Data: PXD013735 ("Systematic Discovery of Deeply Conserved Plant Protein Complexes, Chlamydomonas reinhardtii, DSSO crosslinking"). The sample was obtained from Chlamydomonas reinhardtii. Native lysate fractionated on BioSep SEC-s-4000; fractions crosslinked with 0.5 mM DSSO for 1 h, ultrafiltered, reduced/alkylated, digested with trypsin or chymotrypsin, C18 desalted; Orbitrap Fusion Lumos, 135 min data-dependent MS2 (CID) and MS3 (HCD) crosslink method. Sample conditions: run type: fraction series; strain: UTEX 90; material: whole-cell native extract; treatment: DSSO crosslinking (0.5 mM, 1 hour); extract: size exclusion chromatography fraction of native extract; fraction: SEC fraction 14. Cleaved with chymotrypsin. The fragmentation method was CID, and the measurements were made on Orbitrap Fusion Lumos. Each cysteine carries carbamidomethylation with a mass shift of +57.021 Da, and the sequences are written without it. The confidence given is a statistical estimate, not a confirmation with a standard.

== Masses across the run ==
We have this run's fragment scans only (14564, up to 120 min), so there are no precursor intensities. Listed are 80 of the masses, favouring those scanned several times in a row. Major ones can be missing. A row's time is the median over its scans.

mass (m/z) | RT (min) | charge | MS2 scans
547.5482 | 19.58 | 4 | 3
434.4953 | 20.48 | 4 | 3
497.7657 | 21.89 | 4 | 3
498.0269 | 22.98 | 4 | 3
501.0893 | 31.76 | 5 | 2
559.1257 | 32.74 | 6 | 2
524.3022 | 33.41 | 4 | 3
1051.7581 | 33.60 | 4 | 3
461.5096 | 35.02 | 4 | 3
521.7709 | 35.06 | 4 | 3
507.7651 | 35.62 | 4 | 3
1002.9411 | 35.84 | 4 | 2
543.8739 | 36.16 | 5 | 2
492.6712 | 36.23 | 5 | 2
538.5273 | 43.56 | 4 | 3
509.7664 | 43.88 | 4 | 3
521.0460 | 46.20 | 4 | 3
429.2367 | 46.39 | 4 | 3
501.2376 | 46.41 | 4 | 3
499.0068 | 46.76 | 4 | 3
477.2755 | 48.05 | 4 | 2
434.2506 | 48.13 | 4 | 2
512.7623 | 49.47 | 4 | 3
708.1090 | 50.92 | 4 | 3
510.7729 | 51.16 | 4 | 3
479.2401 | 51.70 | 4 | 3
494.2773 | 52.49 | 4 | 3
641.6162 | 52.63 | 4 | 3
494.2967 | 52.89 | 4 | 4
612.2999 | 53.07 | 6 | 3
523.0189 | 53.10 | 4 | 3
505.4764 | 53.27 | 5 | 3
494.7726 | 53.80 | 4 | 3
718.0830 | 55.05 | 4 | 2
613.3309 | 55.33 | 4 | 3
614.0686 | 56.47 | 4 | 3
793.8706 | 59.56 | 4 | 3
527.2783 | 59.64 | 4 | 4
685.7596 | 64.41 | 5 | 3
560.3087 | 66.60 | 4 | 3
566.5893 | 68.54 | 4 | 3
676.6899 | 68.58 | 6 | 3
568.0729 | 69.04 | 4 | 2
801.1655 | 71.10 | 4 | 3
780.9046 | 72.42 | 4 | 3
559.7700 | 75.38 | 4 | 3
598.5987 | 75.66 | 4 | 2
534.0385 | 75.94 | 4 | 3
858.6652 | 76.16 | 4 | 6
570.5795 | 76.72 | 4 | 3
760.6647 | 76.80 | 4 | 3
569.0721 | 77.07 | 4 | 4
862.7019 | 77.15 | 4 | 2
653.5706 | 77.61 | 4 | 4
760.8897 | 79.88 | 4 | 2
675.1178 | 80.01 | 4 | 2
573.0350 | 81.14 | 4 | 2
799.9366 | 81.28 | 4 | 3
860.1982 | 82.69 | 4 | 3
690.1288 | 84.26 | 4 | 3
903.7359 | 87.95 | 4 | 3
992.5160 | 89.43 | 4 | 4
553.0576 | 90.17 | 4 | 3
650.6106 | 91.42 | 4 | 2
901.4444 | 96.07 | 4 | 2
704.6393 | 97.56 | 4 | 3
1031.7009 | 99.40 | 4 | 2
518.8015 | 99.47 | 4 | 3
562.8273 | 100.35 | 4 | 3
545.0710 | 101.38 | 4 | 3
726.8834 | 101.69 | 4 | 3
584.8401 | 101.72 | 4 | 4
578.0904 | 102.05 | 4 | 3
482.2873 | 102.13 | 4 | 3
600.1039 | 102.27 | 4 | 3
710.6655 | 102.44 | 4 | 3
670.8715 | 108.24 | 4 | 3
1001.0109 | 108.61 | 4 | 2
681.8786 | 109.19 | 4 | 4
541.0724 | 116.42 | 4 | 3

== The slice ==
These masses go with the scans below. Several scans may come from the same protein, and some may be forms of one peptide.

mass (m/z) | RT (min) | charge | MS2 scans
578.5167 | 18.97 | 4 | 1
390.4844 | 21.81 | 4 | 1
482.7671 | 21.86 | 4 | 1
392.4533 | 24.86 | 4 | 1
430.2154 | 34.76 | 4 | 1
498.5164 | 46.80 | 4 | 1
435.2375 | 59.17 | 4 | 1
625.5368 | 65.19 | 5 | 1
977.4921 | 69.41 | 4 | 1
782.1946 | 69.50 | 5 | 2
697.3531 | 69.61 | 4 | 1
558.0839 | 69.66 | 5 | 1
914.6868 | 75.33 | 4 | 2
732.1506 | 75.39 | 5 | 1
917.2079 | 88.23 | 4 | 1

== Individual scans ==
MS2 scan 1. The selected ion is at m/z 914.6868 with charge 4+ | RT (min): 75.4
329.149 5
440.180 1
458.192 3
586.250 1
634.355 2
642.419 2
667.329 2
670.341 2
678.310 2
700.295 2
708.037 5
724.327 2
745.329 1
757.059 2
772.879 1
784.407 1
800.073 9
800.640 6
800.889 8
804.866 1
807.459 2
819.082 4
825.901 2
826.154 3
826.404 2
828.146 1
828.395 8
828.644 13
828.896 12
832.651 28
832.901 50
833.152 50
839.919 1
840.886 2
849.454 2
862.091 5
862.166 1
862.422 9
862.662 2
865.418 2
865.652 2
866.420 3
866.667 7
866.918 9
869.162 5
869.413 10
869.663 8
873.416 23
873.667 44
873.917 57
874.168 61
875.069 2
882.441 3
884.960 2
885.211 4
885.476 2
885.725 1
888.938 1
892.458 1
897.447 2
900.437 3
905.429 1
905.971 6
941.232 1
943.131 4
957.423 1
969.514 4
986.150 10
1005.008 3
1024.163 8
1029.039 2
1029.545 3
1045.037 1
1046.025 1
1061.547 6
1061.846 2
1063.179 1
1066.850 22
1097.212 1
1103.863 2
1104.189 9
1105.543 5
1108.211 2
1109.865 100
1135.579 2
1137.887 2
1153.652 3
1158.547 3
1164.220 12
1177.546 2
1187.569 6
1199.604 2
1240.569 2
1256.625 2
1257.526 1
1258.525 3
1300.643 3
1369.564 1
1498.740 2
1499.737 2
Call: KQYGELPEHIRINDTDVIFEGEDKENQEYF
Chance of being right: 90%
Marked peaks: 329.15 (y2), 440.18 (y3-H2O), 458.19 (y3), 586.25 (y4), 670.34 (b17^3), 700.30 (y5), 708.04 (b18^3), 757.06 (b19^3), 800.07 (b20^3), 819.08 (b21^3), 862.09 (b22^3), 862.42 (b22^3+i), 900.44 (b23^3), 943.13 (b24^3), 957.42 (y7), 986.15 (b25^3), 1005.01 (b17^2), 1024.16 (b26^3), 1061.55 (b18^2), 1066.85 (b27^3), 1109.87 (b28^3), 1164.22 (b29^3), 1199.60 (b20^2), 1258.53 (y10), 1369.56 (y11-H2O)

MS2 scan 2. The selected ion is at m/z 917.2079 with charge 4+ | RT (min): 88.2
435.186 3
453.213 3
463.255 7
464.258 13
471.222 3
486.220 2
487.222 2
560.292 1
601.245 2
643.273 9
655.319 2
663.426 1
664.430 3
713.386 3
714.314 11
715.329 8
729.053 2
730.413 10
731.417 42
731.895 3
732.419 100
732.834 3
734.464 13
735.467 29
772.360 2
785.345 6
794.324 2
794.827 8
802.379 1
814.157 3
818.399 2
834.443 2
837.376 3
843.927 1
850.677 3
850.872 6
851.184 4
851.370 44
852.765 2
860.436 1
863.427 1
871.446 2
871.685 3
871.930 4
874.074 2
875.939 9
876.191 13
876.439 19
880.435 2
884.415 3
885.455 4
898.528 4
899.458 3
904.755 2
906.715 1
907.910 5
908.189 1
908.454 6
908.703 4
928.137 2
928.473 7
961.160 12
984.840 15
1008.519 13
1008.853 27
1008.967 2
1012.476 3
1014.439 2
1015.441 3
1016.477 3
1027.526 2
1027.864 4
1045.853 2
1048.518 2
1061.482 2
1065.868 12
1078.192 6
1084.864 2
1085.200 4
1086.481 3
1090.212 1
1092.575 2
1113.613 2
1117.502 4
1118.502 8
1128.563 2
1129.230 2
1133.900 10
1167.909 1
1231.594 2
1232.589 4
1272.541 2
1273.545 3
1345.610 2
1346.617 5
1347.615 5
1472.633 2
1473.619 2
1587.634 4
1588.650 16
Call: ENESEKNKGDSFVPGQATLPGGLKAVQVAAGDGFTF
Chance of being right: 90%
Marked peaks: 453.21 (y4-H2O), 471.22 (y4), 643.27 (y6), 714.31 (y7), 731.90 (y15-H2O^2), 732.83 (b13^2), 772.36 (b14-H2O^2), 785.35 (y8), 884.42 (y9), 885.46 (b26^3), 928.14 (b27^3), 928.47 (b27^3+i), 961.16 (b28^3), 984.84 (b29^3), 1008.52 (b30^3), 1008.85 (b30^3+i), 1012.48 (y10), 1027.53 (b31^3), 1027.86 (b31^3+i), 1065.87 (b32^3), 1092.58 (y23-H2O^2), 1133.90 (b34^3)

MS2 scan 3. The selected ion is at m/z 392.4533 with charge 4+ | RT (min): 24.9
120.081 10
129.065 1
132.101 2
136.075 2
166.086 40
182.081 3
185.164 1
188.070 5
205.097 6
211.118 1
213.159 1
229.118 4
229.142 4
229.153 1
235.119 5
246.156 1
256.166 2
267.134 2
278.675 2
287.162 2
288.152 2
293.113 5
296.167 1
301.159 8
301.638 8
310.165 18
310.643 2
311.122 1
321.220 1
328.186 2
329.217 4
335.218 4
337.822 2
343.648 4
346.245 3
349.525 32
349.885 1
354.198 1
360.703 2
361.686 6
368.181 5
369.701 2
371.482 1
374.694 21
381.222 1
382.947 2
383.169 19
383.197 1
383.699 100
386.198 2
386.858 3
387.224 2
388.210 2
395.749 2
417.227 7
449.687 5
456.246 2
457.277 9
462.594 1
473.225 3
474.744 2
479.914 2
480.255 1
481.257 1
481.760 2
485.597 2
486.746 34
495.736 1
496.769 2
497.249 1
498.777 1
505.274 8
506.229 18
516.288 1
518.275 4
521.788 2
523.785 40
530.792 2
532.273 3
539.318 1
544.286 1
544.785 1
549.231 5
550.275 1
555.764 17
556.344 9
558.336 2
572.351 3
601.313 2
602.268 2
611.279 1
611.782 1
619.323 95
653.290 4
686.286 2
Call: KSLQVIDPHTHEY
Chance of being right: 99%
Marked peaks: 136.08 (imm Y), 182.08 (y1), 229.14 (b4^2), 278.68 (b5^2), 293.11 (y2-H2O), 311.12 (y2), 329.22 (b3), 335.22 (b6^2), 337.82 (y8^3), 343.65 (y5^2), 383.17 (y6-H2O^2), 449.69 (y7^2), 457.28 (b4), 506.23 (y8^2), 539.32 (b5-NH3), 549.23 (y4), 555.76 (y9^2), 556.34 (b5), 611.28 (y10-NH3^2), 611.78 (y10-NH3^2+i), 686.29 (y5)

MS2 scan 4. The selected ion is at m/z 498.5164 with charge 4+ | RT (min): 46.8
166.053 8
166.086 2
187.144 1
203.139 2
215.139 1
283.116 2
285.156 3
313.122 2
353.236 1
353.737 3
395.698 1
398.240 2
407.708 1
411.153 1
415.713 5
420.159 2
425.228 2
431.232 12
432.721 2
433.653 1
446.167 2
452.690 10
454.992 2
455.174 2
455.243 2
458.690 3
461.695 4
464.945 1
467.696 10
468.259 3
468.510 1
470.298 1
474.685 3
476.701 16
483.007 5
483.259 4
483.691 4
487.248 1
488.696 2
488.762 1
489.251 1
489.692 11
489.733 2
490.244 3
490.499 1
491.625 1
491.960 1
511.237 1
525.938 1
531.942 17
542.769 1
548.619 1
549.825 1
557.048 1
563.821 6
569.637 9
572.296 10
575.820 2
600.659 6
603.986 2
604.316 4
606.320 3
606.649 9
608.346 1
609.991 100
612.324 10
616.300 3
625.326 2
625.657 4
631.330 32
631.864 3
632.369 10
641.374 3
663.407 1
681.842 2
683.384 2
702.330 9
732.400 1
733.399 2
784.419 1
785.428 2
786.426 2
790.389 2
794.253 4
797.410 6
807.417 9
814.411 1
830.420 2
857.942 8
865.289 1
Call: VGQIPQHTTEQHIRSLF
Chance of being right: 90%
Marked peaks: 166.09 (y1), 285.16 (b3), 398.24 (b4), 431.23 (b8^2), 531.94 (y13^3), 569.64 (y14^3), 606.32 (b6-NH3), 612.32 (y15^3), 631.33 (y16^3), 797.41 (y13^2)

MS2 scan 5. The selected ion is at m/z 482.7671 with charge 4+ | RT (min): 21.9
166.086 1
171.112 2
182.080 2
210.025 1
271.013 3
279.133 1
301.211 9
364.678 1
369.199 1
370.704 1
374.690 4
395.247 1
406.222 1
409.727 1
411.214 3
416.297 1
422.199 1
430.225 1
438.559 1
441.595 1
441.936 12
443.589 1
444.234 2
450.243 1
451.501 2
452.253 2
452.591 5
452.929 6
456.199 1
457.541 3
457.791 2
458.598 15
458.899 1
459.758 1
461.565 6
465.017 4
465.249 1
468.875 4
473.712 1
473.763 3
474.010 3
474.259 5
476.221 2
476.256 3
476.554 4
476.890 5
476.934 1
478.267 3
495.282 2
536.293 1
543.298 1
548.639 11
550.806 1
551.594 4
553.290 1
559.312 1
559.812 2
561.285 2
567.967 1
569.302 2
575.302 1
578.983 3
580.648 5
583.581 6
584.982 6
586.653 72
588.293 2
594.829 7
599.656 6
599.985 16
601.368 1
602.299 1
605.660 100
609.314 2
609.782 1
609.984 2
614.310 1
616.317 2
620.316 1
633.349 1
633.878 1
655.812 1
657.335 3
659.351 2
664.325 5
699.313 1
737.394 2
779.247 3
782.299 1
Call: LGNGRLEAQCIDGKKRL
Chance of being right: 99%
Marked peaks: 171.11 (b2), 301.21 (y5^2), 370.70 (b7^2), 406.22 (b8^2), 416.30 (y3), 478.27 (precursor-H2O^4), 495.28 (y8^2), 548.64 (y14^3), 559.31 (y9^2), 586.65 (y15^3), 594.83 (y10^2), 599.66 (b16^3), 605.66 (y16^3), 655.81 (b12-NH3^2), 659.35 (y11^2), 664.33 (b12^2)

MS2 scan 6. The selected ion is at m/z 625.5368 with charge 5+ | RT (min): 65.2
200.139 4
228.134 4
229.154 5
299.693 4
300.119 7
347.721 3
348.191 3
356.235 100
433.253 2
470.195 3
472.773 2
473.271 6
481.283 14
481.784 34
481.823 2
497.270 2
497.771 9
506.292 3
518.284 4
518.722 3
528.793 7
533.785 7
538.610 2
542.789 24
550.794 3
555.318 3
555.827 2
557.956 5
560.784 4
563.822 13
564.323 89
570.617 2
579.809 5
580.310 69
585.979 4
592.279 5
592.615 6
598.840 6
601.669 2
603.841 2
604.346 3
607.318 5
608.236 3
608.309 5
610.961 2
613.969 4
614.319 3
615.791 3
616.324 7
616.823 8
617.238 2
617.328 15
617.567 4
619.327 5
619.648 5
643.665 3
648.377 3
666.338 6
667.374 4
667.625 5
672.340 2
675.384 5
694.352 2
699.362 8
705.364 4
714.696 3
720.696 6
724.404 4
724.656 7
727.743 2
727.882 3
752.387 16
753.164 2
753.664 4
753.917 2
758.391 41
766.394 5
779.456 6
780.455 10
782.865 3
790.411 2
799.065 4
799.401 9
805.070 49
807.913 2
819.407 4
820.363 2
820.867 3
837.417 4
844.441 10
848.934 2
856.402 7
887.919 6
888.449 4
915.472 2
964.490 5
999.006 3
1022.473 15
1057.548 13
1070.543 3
Call: ENRTDAEKAIRTLDSQVSVPSDPRGRLL
Chance of being right: 90%
Marked peaks: 300.12 (b5-NH3^2), 347.72 (y6-NH3^2), 356.24 (y6^2), 497.27 (y9-NH3^2), 538.61 (b14^3), 555.32 (y10^2), 580.31 (y16^3), 598.84 (y11^2), 648.38 (y12^2), 672.34 (b18^3), 705.36 (b19^3), 805.07 (b22^3), 837.42 (b23^3), 964.49 (b17^2), 999.01 (b18-H2O^2), 1057.55 (b19^2)

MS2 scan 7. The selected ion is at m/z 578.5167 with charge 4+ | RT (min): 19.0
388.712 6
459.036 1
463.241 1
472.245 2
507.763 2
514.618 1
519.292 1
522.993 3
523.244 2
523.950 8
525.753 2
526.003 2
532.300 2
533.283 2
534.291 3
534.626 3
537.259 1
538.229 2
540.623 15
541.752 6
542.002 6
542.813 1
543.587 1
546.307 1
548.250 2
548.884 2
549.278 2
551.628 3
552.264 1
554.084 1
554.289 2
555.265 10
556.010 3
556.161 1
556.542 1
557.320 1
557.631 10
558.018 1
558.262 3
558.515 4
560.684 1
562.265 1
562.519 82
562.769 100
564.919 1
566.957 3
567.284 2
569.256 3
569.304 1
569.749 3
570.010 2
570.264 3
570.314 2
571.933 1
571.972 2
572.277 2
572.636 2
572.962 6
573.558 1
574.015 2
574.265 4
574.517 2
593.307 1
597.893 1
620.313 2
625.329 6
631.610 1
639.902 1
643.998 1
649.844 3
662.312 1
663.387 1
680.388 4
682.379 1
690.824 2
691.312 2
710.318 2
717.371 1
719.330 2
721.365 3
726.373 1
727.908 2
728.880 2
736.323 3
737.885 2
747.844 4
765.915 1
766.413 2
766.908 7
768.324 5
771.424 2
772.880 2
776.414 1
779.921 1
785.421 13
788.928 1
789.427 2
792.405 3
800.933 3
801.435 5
Call: GGRREGGM[+15.9949]GGGGGGFGGDRSGPRGF
Chance of being right: 90%
Marked peaks: 388.71 (y7^2), 533.28 (y5), 562.52 (precursor-CH4SO^4), 562.77 (precursor-CH4SO^4+i), 574.02 (precursor-H2O^4), 574.27 (precursor-NH3^4), 574.52 (precursor-NH3^4+i), 620.31 (y6), 662.31 (y14^2), 690.82 (y15^2), 719.33 (y16^2), 747.84 (y17^2), 768.32 (b18^2), 776.41 (y7)

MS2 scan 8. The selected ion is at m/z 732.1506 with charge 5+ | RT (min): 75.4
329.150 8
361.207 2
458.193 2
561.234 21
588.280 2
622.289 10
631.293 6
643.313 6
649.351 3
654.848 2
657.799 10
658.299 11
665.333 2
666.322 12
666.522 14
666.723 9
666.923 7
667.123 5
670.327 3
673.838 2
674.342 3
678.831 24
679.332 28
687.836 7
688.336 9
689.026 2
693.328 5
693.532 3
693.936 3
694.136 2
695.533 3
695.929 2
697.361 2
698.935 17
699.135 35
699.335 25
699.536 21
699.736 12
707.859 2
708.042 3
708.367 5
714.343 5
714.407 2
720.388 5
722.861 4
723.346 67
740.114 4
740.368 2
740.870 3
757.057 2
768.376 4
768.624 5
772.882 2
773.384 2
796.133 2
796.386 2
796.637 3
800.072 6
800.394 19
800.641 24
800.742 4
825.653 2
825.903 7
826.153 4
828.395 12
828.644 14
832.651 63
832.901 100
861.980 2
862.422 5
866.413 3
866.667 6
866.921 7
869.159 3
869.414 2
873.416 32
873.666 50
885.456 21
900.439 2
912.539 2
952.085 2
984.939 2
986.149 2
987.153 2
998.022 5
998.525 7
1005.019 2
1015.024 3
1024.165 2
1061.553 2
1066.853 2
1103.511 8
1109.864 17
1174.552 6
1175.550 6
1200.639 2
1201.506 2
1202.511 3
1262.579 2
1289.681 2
Call: KQYGELPEHIRINDTDVIFEGEDKENQEYF selected as M+1
Chance of being right: 50%
Marked peaks: 329.15 (y2), 458.19 (y3), 588.28 (b5-H2O), 708.04 (b18^3), 757.06 (b19^3), 800.07 (b20^3), 900.44 (b23^3), 986.15 (b25^3), 1005.02 (b17^2), 1024.17 (b26^3), 1061.55 (b18^2), 1066.85 (b27^3), 1109.86 (b28^3), 1201.51 (y9), 1202.51 (y9+i)

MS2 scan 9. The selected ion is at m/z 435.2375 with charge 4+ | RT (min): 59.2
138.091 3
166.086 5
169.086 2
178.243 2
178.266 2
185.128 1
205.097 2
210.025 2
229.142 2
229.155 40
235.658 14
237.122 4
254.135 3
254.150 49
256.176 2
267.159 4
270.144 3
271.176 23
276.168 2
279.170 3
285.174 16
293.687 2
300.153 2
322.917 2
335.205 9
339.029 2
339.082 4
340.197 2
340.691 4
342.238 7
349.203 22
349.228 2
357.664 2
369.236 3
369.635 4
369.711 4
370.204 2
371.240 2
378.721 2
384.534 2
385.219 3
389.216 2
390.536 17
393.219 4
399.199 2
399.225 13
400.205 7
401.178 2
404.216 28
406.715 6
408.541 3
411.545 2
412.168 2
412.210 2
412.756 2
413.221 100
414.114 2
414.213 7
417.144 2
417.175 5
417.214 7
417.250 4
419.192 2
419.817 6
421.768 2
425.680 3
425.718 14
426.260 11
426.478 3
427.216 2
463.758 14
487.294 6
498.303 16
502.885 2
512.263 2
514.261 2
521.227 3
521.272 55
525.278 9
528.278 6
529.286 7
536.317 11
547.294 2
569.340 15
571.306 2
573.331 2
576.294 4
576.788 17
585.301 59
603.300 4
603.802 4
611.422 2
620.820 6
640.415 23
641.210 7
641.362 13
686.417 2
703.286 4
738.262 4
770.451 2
Call: VREIAQDFKTDLRF
Chance of being right: 95%
Marked peaks: 166.09 (y1), 256.18 (b2), 276.17 (b5-H2O^2), 285.17 (b5^2), 340.20 (b6-H2O^2), 340.69 (b6-NH3^2), 349.20 (b6^2), 385.22 (b3), 390.54 (y9^3), 406.72 (b7^2), 414.21 (y10^3), 463.76 (y7^2), 498.30 (b4), 512.26 (y8-H2O^2), 521.27 (y8^2), 569.34 (b5), 576.29 (y9-H2O^2), 576.79 (y9-NH3^2), 585.30 (y9^2), 620.82 (y10^2)

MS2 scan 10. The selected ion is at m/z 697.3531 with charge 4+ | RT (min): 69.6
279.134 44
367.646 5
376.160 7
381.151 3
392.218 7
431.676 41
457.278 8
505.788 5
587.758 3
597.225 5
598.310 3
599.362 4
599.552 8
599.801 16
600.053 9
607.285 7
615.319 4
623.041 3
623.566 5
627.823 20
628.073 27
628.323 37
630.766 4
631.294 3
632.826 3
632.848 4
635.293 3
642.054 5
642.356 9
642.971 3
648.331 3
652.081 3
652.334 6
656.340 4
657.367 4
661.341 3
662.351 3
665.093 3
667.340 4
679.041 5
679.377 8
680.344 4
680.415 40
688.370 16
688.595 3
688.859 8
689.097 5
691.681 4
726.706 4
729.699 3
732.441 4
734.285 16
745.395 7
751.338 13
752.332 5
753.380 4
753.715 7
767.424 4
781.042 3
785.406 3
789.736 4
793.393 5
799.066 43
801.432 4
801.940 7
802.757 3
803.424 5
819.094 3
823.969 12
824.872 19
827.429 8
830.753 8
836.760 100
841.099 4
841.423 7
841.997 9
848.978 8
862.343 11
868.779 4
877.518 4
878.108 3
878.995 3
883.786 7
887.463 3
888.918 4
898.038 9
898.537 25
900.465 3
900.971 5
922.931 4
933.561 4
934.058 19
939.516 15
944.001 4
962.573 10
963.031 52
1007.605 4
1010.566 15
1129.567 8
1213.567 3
Call: HQDSEHQPTAEQLFKPTLVAHLPY
Chance of being right: 99%
Marked peaks: 279.13 (y2), 367.65 (b6^2), 381.15 (b3), 392.22 (y3), 431.68 (b7^2), 505.79 (y9^2), 597.23 (b5), 630.77 (b11^2), 642.36 (y17^3), 729.70 (b19^3), 734.29 (b6), 751.34 (b13^2), 753.38 (b20^3), 753.72 (b20^3+i), 799.07 (b21^3), 802.76 (y21^3), 824.87 (b14^2), 836.76 (b22^3), 841.10 (y22^3), 862.34 (b7), 883.79 (y23^3), 888.92 (b15^2), 963.03 (y17^2), 1010.57 (y9), 1129.57 (b20^2)

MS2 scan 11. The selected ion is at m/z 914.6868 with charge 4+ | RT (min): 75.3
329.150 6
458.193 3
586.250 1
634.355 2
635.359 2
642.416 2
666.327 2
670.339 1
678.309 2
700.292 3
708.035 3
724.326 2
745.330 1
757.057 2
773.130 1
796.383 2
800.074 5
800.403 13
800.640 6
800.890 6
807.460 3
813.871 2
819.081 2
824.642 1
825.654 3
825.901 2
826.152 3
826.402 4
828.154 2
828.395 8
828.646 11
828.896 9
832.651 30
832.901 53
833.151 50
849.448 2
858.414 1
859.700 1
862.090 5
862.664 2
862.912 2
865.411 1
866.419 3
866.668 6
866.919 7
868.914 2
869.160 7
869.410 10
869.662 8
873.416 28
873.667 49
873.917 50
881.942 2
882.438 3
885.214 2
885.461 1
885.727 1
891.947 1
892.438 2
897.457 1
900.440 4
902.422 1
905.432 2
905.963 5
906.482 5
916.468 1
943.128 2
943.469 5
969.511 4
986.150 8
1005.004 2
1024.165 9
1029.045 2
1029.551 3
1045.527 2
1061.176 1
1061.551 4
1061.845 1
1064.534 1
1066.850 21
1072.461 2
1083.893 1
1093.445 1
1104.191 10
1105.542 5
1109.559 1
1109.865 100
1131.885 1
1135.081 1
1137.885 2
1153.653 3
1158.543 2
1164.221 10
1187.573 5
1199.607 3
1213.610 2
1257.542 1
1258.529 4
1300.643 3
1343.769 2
The same precursor as scan 1 and at about the same time. The peaks in common include that scan's b27^3, b28^3, b29^3, y2, y3, y4, y5 and y10.
Call: KQYGELPEHIRINDTDVIFEGEDKENQEYF
Chance of being right: 90%
Marked peaks: 329.15 (y2), 458.19 (y3), 586.25 (y4), 670.34 (b17^3), 700.29 (y5), 708.04 (b18^3), 757.06 (b19^3), 800.07 (b20^3), 800.40 (b20^3+i), 819.08 (b21^3), 862.09 (b22^3), 900.44 (b23^3), 943.13 (b24^3), 943.47 (b24^3+i), 986.15 (b25^3), 1005.00 (b17^2), 1024.17 (b26^3), 1061.55 (b18^2), 1066.85 (b27^3), 1072.46 (y8), 1109.87 (b28^3), 1135.08 (b19^2), 1164.22 (b29^3), 1199.61 (b20^2), 1258.53 (y10)

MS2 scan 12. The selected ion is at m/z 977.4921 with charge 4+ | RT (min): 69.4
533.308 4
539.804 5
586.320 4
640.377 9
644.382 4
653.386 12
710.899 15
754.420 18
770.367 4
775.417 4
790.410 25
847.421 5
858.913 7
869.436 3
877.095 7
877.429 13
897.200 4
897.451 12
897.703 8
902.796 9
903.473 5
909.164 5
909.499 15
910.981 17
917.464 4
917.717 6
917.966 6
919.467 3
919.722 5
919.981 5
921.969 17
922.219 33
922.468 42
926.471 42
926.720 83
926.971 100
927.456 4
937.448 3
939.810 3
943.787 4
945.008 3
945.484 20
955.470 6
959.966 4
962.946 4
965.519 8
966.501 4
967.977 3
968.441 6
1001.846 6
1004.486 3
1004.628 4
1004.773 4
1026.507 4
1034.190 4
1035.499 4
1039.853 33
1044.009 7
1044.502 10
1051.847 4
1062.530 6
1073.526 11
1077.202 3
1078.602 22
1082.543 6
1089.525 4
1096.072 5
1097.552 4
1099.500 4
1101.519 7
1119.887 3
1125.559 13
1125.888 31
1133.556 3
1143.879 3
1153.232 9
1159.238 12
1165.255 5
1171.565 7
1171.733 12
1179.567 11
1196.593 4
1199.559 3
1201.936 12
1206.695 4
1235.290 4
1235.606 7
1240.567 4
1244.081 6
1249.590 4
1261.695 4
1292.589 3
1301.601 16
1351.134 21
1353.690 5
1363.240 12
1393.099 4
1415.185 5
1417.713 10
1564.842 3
Call: RILQENPNLKVDEGVDQLEERTEQPADGAETKVW
Chance of being right: 99%
Marked peaks: 533.31 (y4), 539.80 (b9^2), 640.38 (b5), 644.38 (b11-H2O^2), 653.39 (b11^2), 710.90 (b12^2), 754.42 (b6), 775.42 (b13^2), 790.41 (y7), 858.91 (y15^2), 902.80 (b23^3), 910.98 (b16^2), 943.79 (y25^3), 945.48 (b24^3), 965.52 (b8), 966.50 (b17-NH3^2), 1035.50 (y18-NH3^2), 1039.85 (b27^3), 1044.01 (y18^2), 1044.50 (y18^2+i), 1051.85 (y28^3), 1073.53 (y10), 1078.60 (b9), 1082.54 (b29^3), 1096.07 (b19^2), 1101.52 (y19^2), 1125.56 (b30^3), 1125.89 (b30^3+i), 1159.24 (b31^3), 1179.57 (y21^2), 1201.94 (b32^3), 1206.70 (b10), 1244.08 (y22^2), 1292.59 (y23-H2O^2), 1301.60 (y23^2), 1351.13 (y24^2), 1353.69 (b23^2), 1415.19 (y25^2), 1417.71 (b24^2)

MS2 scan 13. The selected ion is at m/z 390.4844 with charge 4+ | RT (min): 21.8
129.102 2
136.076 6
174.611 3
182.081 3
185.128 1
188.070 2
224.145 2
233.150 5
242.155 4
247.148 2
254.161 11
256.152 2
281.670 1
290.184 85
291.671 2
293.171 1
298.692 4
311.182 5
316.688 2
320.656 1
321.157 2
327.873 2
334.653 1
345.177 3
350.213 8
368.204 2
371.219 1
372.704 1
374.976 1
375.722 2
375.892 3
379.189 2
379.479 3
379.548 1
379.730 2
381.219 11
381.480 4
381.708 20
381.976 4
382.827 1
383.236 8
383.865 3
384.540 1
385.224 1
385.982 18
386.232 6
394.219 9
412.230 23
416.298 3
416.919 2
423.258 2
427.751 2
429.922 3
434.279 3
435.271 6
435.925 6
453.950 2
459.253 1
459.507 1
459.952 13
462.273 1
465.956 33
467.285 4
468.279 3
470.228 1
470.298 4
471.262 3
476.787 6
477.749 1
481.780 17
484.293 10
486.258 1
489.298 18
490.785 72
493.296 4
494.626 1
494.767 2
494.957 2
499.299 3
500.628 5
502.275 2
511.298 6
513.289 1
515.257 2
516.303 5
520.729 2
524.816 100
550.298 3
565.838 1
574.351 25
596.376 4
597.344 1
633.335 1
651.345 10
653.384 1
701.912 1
Call: RPGTVALREIRKY
Chance of being right: 99%
Marked peaks: 136.08 (imm Y), 182.08 (y1), 185.13 (internal AL), 247.15 (b5-H2O^2), 254.16 (b2), 256.15 (b5^2), 281.67 (y4-NH3^2), 290.18 (y4^2), 291.67 (b6^2), 293.17 (b3-H2O), 311.18 (b3), 350.21 (y8^3), 383.24 (y9^3), 385.98 (precursor-H2O^4), 386.23 (precursor-NH3^4), 394.22 (b4-H2O), 412.23 (b4), 416.92 (y10^3), 435.93 (y11^3), 459.95 (b12^3), 468.28 (y12^3), 481.78 (b9-H2O^2), 489.30 (y7^2), 490.79 (b9^2), 511.30 (b5), 516.30 (y8-NH3^2), 524.82 (y8^2), 565.84 (y9-NH3^2), 574.35 (y9^2), 653.38 (y11^2), 701.91 (y12^2)

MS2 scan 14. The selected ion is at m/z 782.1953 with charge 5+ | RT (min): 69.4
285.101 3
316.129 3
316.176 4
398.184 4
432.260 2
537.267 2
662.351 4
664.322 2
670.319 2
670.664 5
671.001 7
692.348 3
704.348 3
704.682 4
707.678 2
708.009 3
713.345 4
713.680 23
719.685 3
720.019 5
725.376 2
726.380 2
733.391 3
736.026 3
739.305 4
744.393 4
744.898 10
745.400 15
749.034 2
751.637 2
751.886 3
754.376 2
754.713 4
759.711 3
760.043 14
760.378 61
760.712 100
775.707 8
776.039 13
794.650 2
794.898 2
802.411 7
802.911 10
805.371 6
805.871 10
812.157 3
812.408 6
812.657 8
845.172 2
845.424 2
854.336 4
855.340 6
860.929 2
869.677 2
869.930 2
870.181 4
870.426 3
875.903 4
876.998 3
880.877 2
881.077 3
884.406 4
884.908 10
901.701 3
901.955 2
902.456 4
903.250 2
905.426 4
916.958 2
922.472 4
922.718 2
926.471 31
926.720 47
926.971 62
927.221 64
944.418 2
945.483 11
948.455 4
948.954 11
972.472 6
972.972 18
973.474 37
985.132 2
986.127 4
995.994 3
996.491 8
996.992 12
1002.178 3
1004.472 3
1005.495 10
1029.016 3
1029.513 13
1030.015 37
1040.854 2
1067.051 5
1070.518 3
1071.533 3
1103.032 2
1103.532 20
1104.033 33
Call: RILQENPNLKVDEGVDQLEERTEQPADGAETKVW
Chance of being right: 60%
Marked peaks: 432.26 (y3), 537.27 (y10^2), 662.35 (y5), 733.39 (y6), 902.46 (b16-NH3^2), 945.48 (b24^3)

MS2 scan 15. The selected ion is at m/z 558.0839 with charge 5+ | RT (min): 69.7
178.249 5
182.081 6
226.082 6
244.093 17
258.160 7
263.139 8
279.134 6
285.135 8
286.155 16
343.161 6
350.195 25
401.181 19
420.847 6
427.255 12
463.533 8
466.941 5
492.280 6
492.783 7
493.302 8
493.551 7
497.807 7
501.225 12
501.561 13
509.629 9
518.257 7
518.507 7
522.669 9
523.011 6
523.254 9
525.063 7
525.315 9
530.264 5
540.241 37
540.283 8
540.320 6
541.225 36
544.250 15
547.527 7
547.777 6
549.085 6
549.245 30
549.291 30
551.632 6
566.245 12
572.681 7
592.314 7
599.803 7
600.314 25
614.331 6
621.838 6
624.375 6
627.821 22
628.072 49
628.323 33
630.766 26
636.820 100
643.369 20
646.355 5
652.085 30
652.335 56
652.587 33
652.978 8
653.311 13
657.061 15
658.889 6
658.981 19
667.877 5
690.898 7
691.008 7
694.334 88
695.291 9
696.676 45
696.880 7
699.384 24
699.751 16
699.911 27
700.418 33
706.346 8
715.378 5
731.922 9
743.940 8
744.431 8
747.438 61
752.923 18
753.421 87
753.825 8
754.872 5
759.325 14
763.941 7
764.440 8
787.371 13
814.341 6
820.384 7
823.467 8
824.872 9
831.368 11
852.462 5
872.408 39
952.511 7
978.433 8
Same neutral mass as scan 10, in a different charge state and at about the same time. Shared peaks include that scan's b11^2, b14^2 and y2.
Call: HQDSEHQPTAEQLFKPTLVAHLPY
Chance of being right: 90%
Marked peaks: 182.08 (y1), 226.08 (b4-NH3^2), 279.13 (y2), 350.20 (y6^2), 420.85 (b11^3), 463.53 (b12^3), 466.94 (y12^3), 501.23 (b13^3), 501.56 (b13^3+i), 509.63 (y13^3), 566.25 (b10^2), 600.31 (y5), 630.77 (b11^2), 643.37 (y11^2), 658.98 (b17^3), 696.68 (b18^3), 699.38 (y6), 699.91 (y12^2), 700.42 (y12^2+i), 763.94 (y13^2), 764.44 (y13^2+i), 824.87 (b14^2)

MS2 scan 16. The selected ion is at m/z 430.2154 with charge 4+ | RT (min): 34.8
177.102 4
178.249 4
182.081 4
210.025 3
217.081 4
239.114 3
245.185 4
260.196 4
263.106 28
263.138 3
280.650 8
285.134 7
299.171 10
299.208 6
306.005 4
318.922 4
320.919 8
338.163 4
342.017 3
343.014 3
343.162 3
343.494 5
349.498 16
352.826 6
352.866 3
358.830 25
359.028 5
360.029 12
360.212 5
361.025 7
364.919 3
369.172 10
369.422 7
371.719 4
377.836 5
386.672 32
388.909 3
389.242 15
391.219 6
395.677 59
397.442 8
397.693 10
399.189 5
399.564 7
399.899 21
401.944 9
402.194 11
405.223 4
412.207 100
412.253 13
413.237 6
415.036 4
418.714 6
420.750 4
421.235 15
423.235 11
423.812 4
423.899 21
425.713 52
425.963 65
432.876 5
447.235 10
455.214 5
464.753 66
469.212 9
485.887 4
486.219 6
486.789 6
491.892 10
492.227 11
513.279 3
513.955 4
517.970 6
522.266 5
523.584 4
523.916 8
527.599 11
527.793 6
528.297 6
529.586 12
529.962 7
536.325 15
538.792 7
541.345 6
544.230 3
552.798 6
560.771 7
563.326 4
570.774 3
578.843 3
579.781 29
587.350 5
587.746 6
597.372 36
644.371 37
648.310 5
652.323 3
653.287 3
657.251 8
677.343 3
Call: HTAIHDDFHGARDLL
Chance of being right: 99%
Marked peaks: 239.11 (b2), 245.19 (y2), 280.65 (b5^2), 285.13 (internal FH), 338.16 (b6^2), 358.83 (b9^3), 360.21 (y3), 377.84 (b10^3), 386.67 (b7-H2O^2), 391.22 (y7^2), 395.68 (b7^2), 405.22 (b4-H2O), 423.24 (b4), 425.71 (precursor-H2O^4), 425.96 (precursor-H2O^4+i), 464.75 (y8^2), 469.21 (b8^2), 491.89 (b13^3), 492.23 (b13^3+i), 522.27 (y9^2), 527.60 (y14^3), 529.59 (b14^3), 570.77 (y10-H2O^2), 579.78 (y10^2), 587.35 (y5), 644.37 (y6), 648.31 (y11^2)

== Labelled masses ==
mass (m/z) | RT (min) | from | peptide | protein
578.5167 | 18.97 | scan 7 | GGRREGGM[+15.9949]GGGGGGFGGDRSGPRGF | Eukaryotic translation initiation factor 3 subunit C (A0A2K3DTD5)
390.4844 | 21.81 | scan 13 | RPGTVALREIRKY | ch3-IV (or a close relative)
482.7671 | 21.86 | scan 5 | LGNGRLEAQCIDGKKRL | Uncharacterized protein (A8I4H4)
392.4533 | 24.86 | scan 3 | KSLQVIDPHTHEY | Eukaryotic translation initiation factor 3 subunit C (A0A2K3DTD5)
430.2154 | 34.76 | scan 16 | HTAIHDDFHGARDLL | Eukaryotic translation initiation factor 3 subunit C (A0A2K3DTD5)
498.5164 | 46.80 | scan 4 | VGQIPQHTTEQHIRSLF | RRM domain-containing protein (A0A2K3DXG9)
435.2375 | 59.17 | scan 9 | VREIAQDFKTDLRF | ch3-IV (or a close relative)
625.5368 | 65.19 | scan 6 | ENRTDAEKAIRTLDSQVSVPSDPRGRLL | RRM domain-containing protein (A0A2K3DXG9)
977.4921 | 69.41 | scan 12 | RILQENPNLKVDEGVDQLEERTEQPADGAETKVW | Eukaryotic translation initiation factor 3 subunit C (A0A2K3DTD5)
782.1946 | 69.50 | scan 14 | RILQENPNLKVDEGVDQLEERTEQPADGAETKVW (uncertain) | Eukaryotic translation initiation factor 3 subunit C (A0A2K3DTD5), if the peptide is right
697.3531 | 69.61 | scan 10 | HQDSEHQPTAEQLFKPTLVAHLPY | RCC1-like domain-containing protein (A8JGJ7)
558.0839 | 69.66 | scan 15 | HQDSEHQPTAEQLFKPTLVAHLPY | RCC1-like domain-containing protein (A8JGJ7)
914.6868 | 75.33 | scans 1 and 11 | KQYGELPEHIRINDTDVIFEGEDKENQEYF | Uncharacterized protein (A8I4H4)
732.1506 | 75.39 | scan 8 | KQYGELPEHIRINDTDVIFEGEDKENQEYF selected as M+1 (only a guess) | Uncharacterized protein (A8I4H4), if the peptide is right
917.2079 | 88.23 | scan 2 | ENESEKNKGDSFVPGQATLPGGLKAVQVAAGDGFTF | RCC1-like domain-containing protein (A8JGJ7)

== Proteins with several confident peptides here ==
- Scans 1, 5 and 11: 2 peptides of Uncharacterized protein (CHLRE_02g103550v5, A8I4H4). These scans cover residues 42-58 and 104-133 of its 141 residues. Scan 8 may belong here too.
- Scans 2, 10 and 15: 2 peptides of RCC1-like domain-containing protein (CHLRE_12g498450v5, A8JGJ7). These scans cover residues 182-217 and 301-324 of its 606 residues.
- Scans 3, 7, 12 and 16: 4 peptides of Eukaryotic translation initiation factor 3 subunit C (CHLRE_04g217550v5, A0A2K3DTD5). These scans cover residues 325-358, 374-386, 524-538 and 1133-1157 of its 1198 residues. Scan 14 may belong here too.
- Scans 4 and 6: 2 peptides of RRM domain-containing protein (CHLRE_03g177200v5, A0A2K3DXG9). These scans cover residues 109-125 and 396-423 of its 436 residues.
- Scans 9 and 13: 2 peptides of Histone H3 type 3 (ch3-IV, P50564). These scans cover residues 42-54 and 71-84 of its 135 residues. Each could also come from a close relative.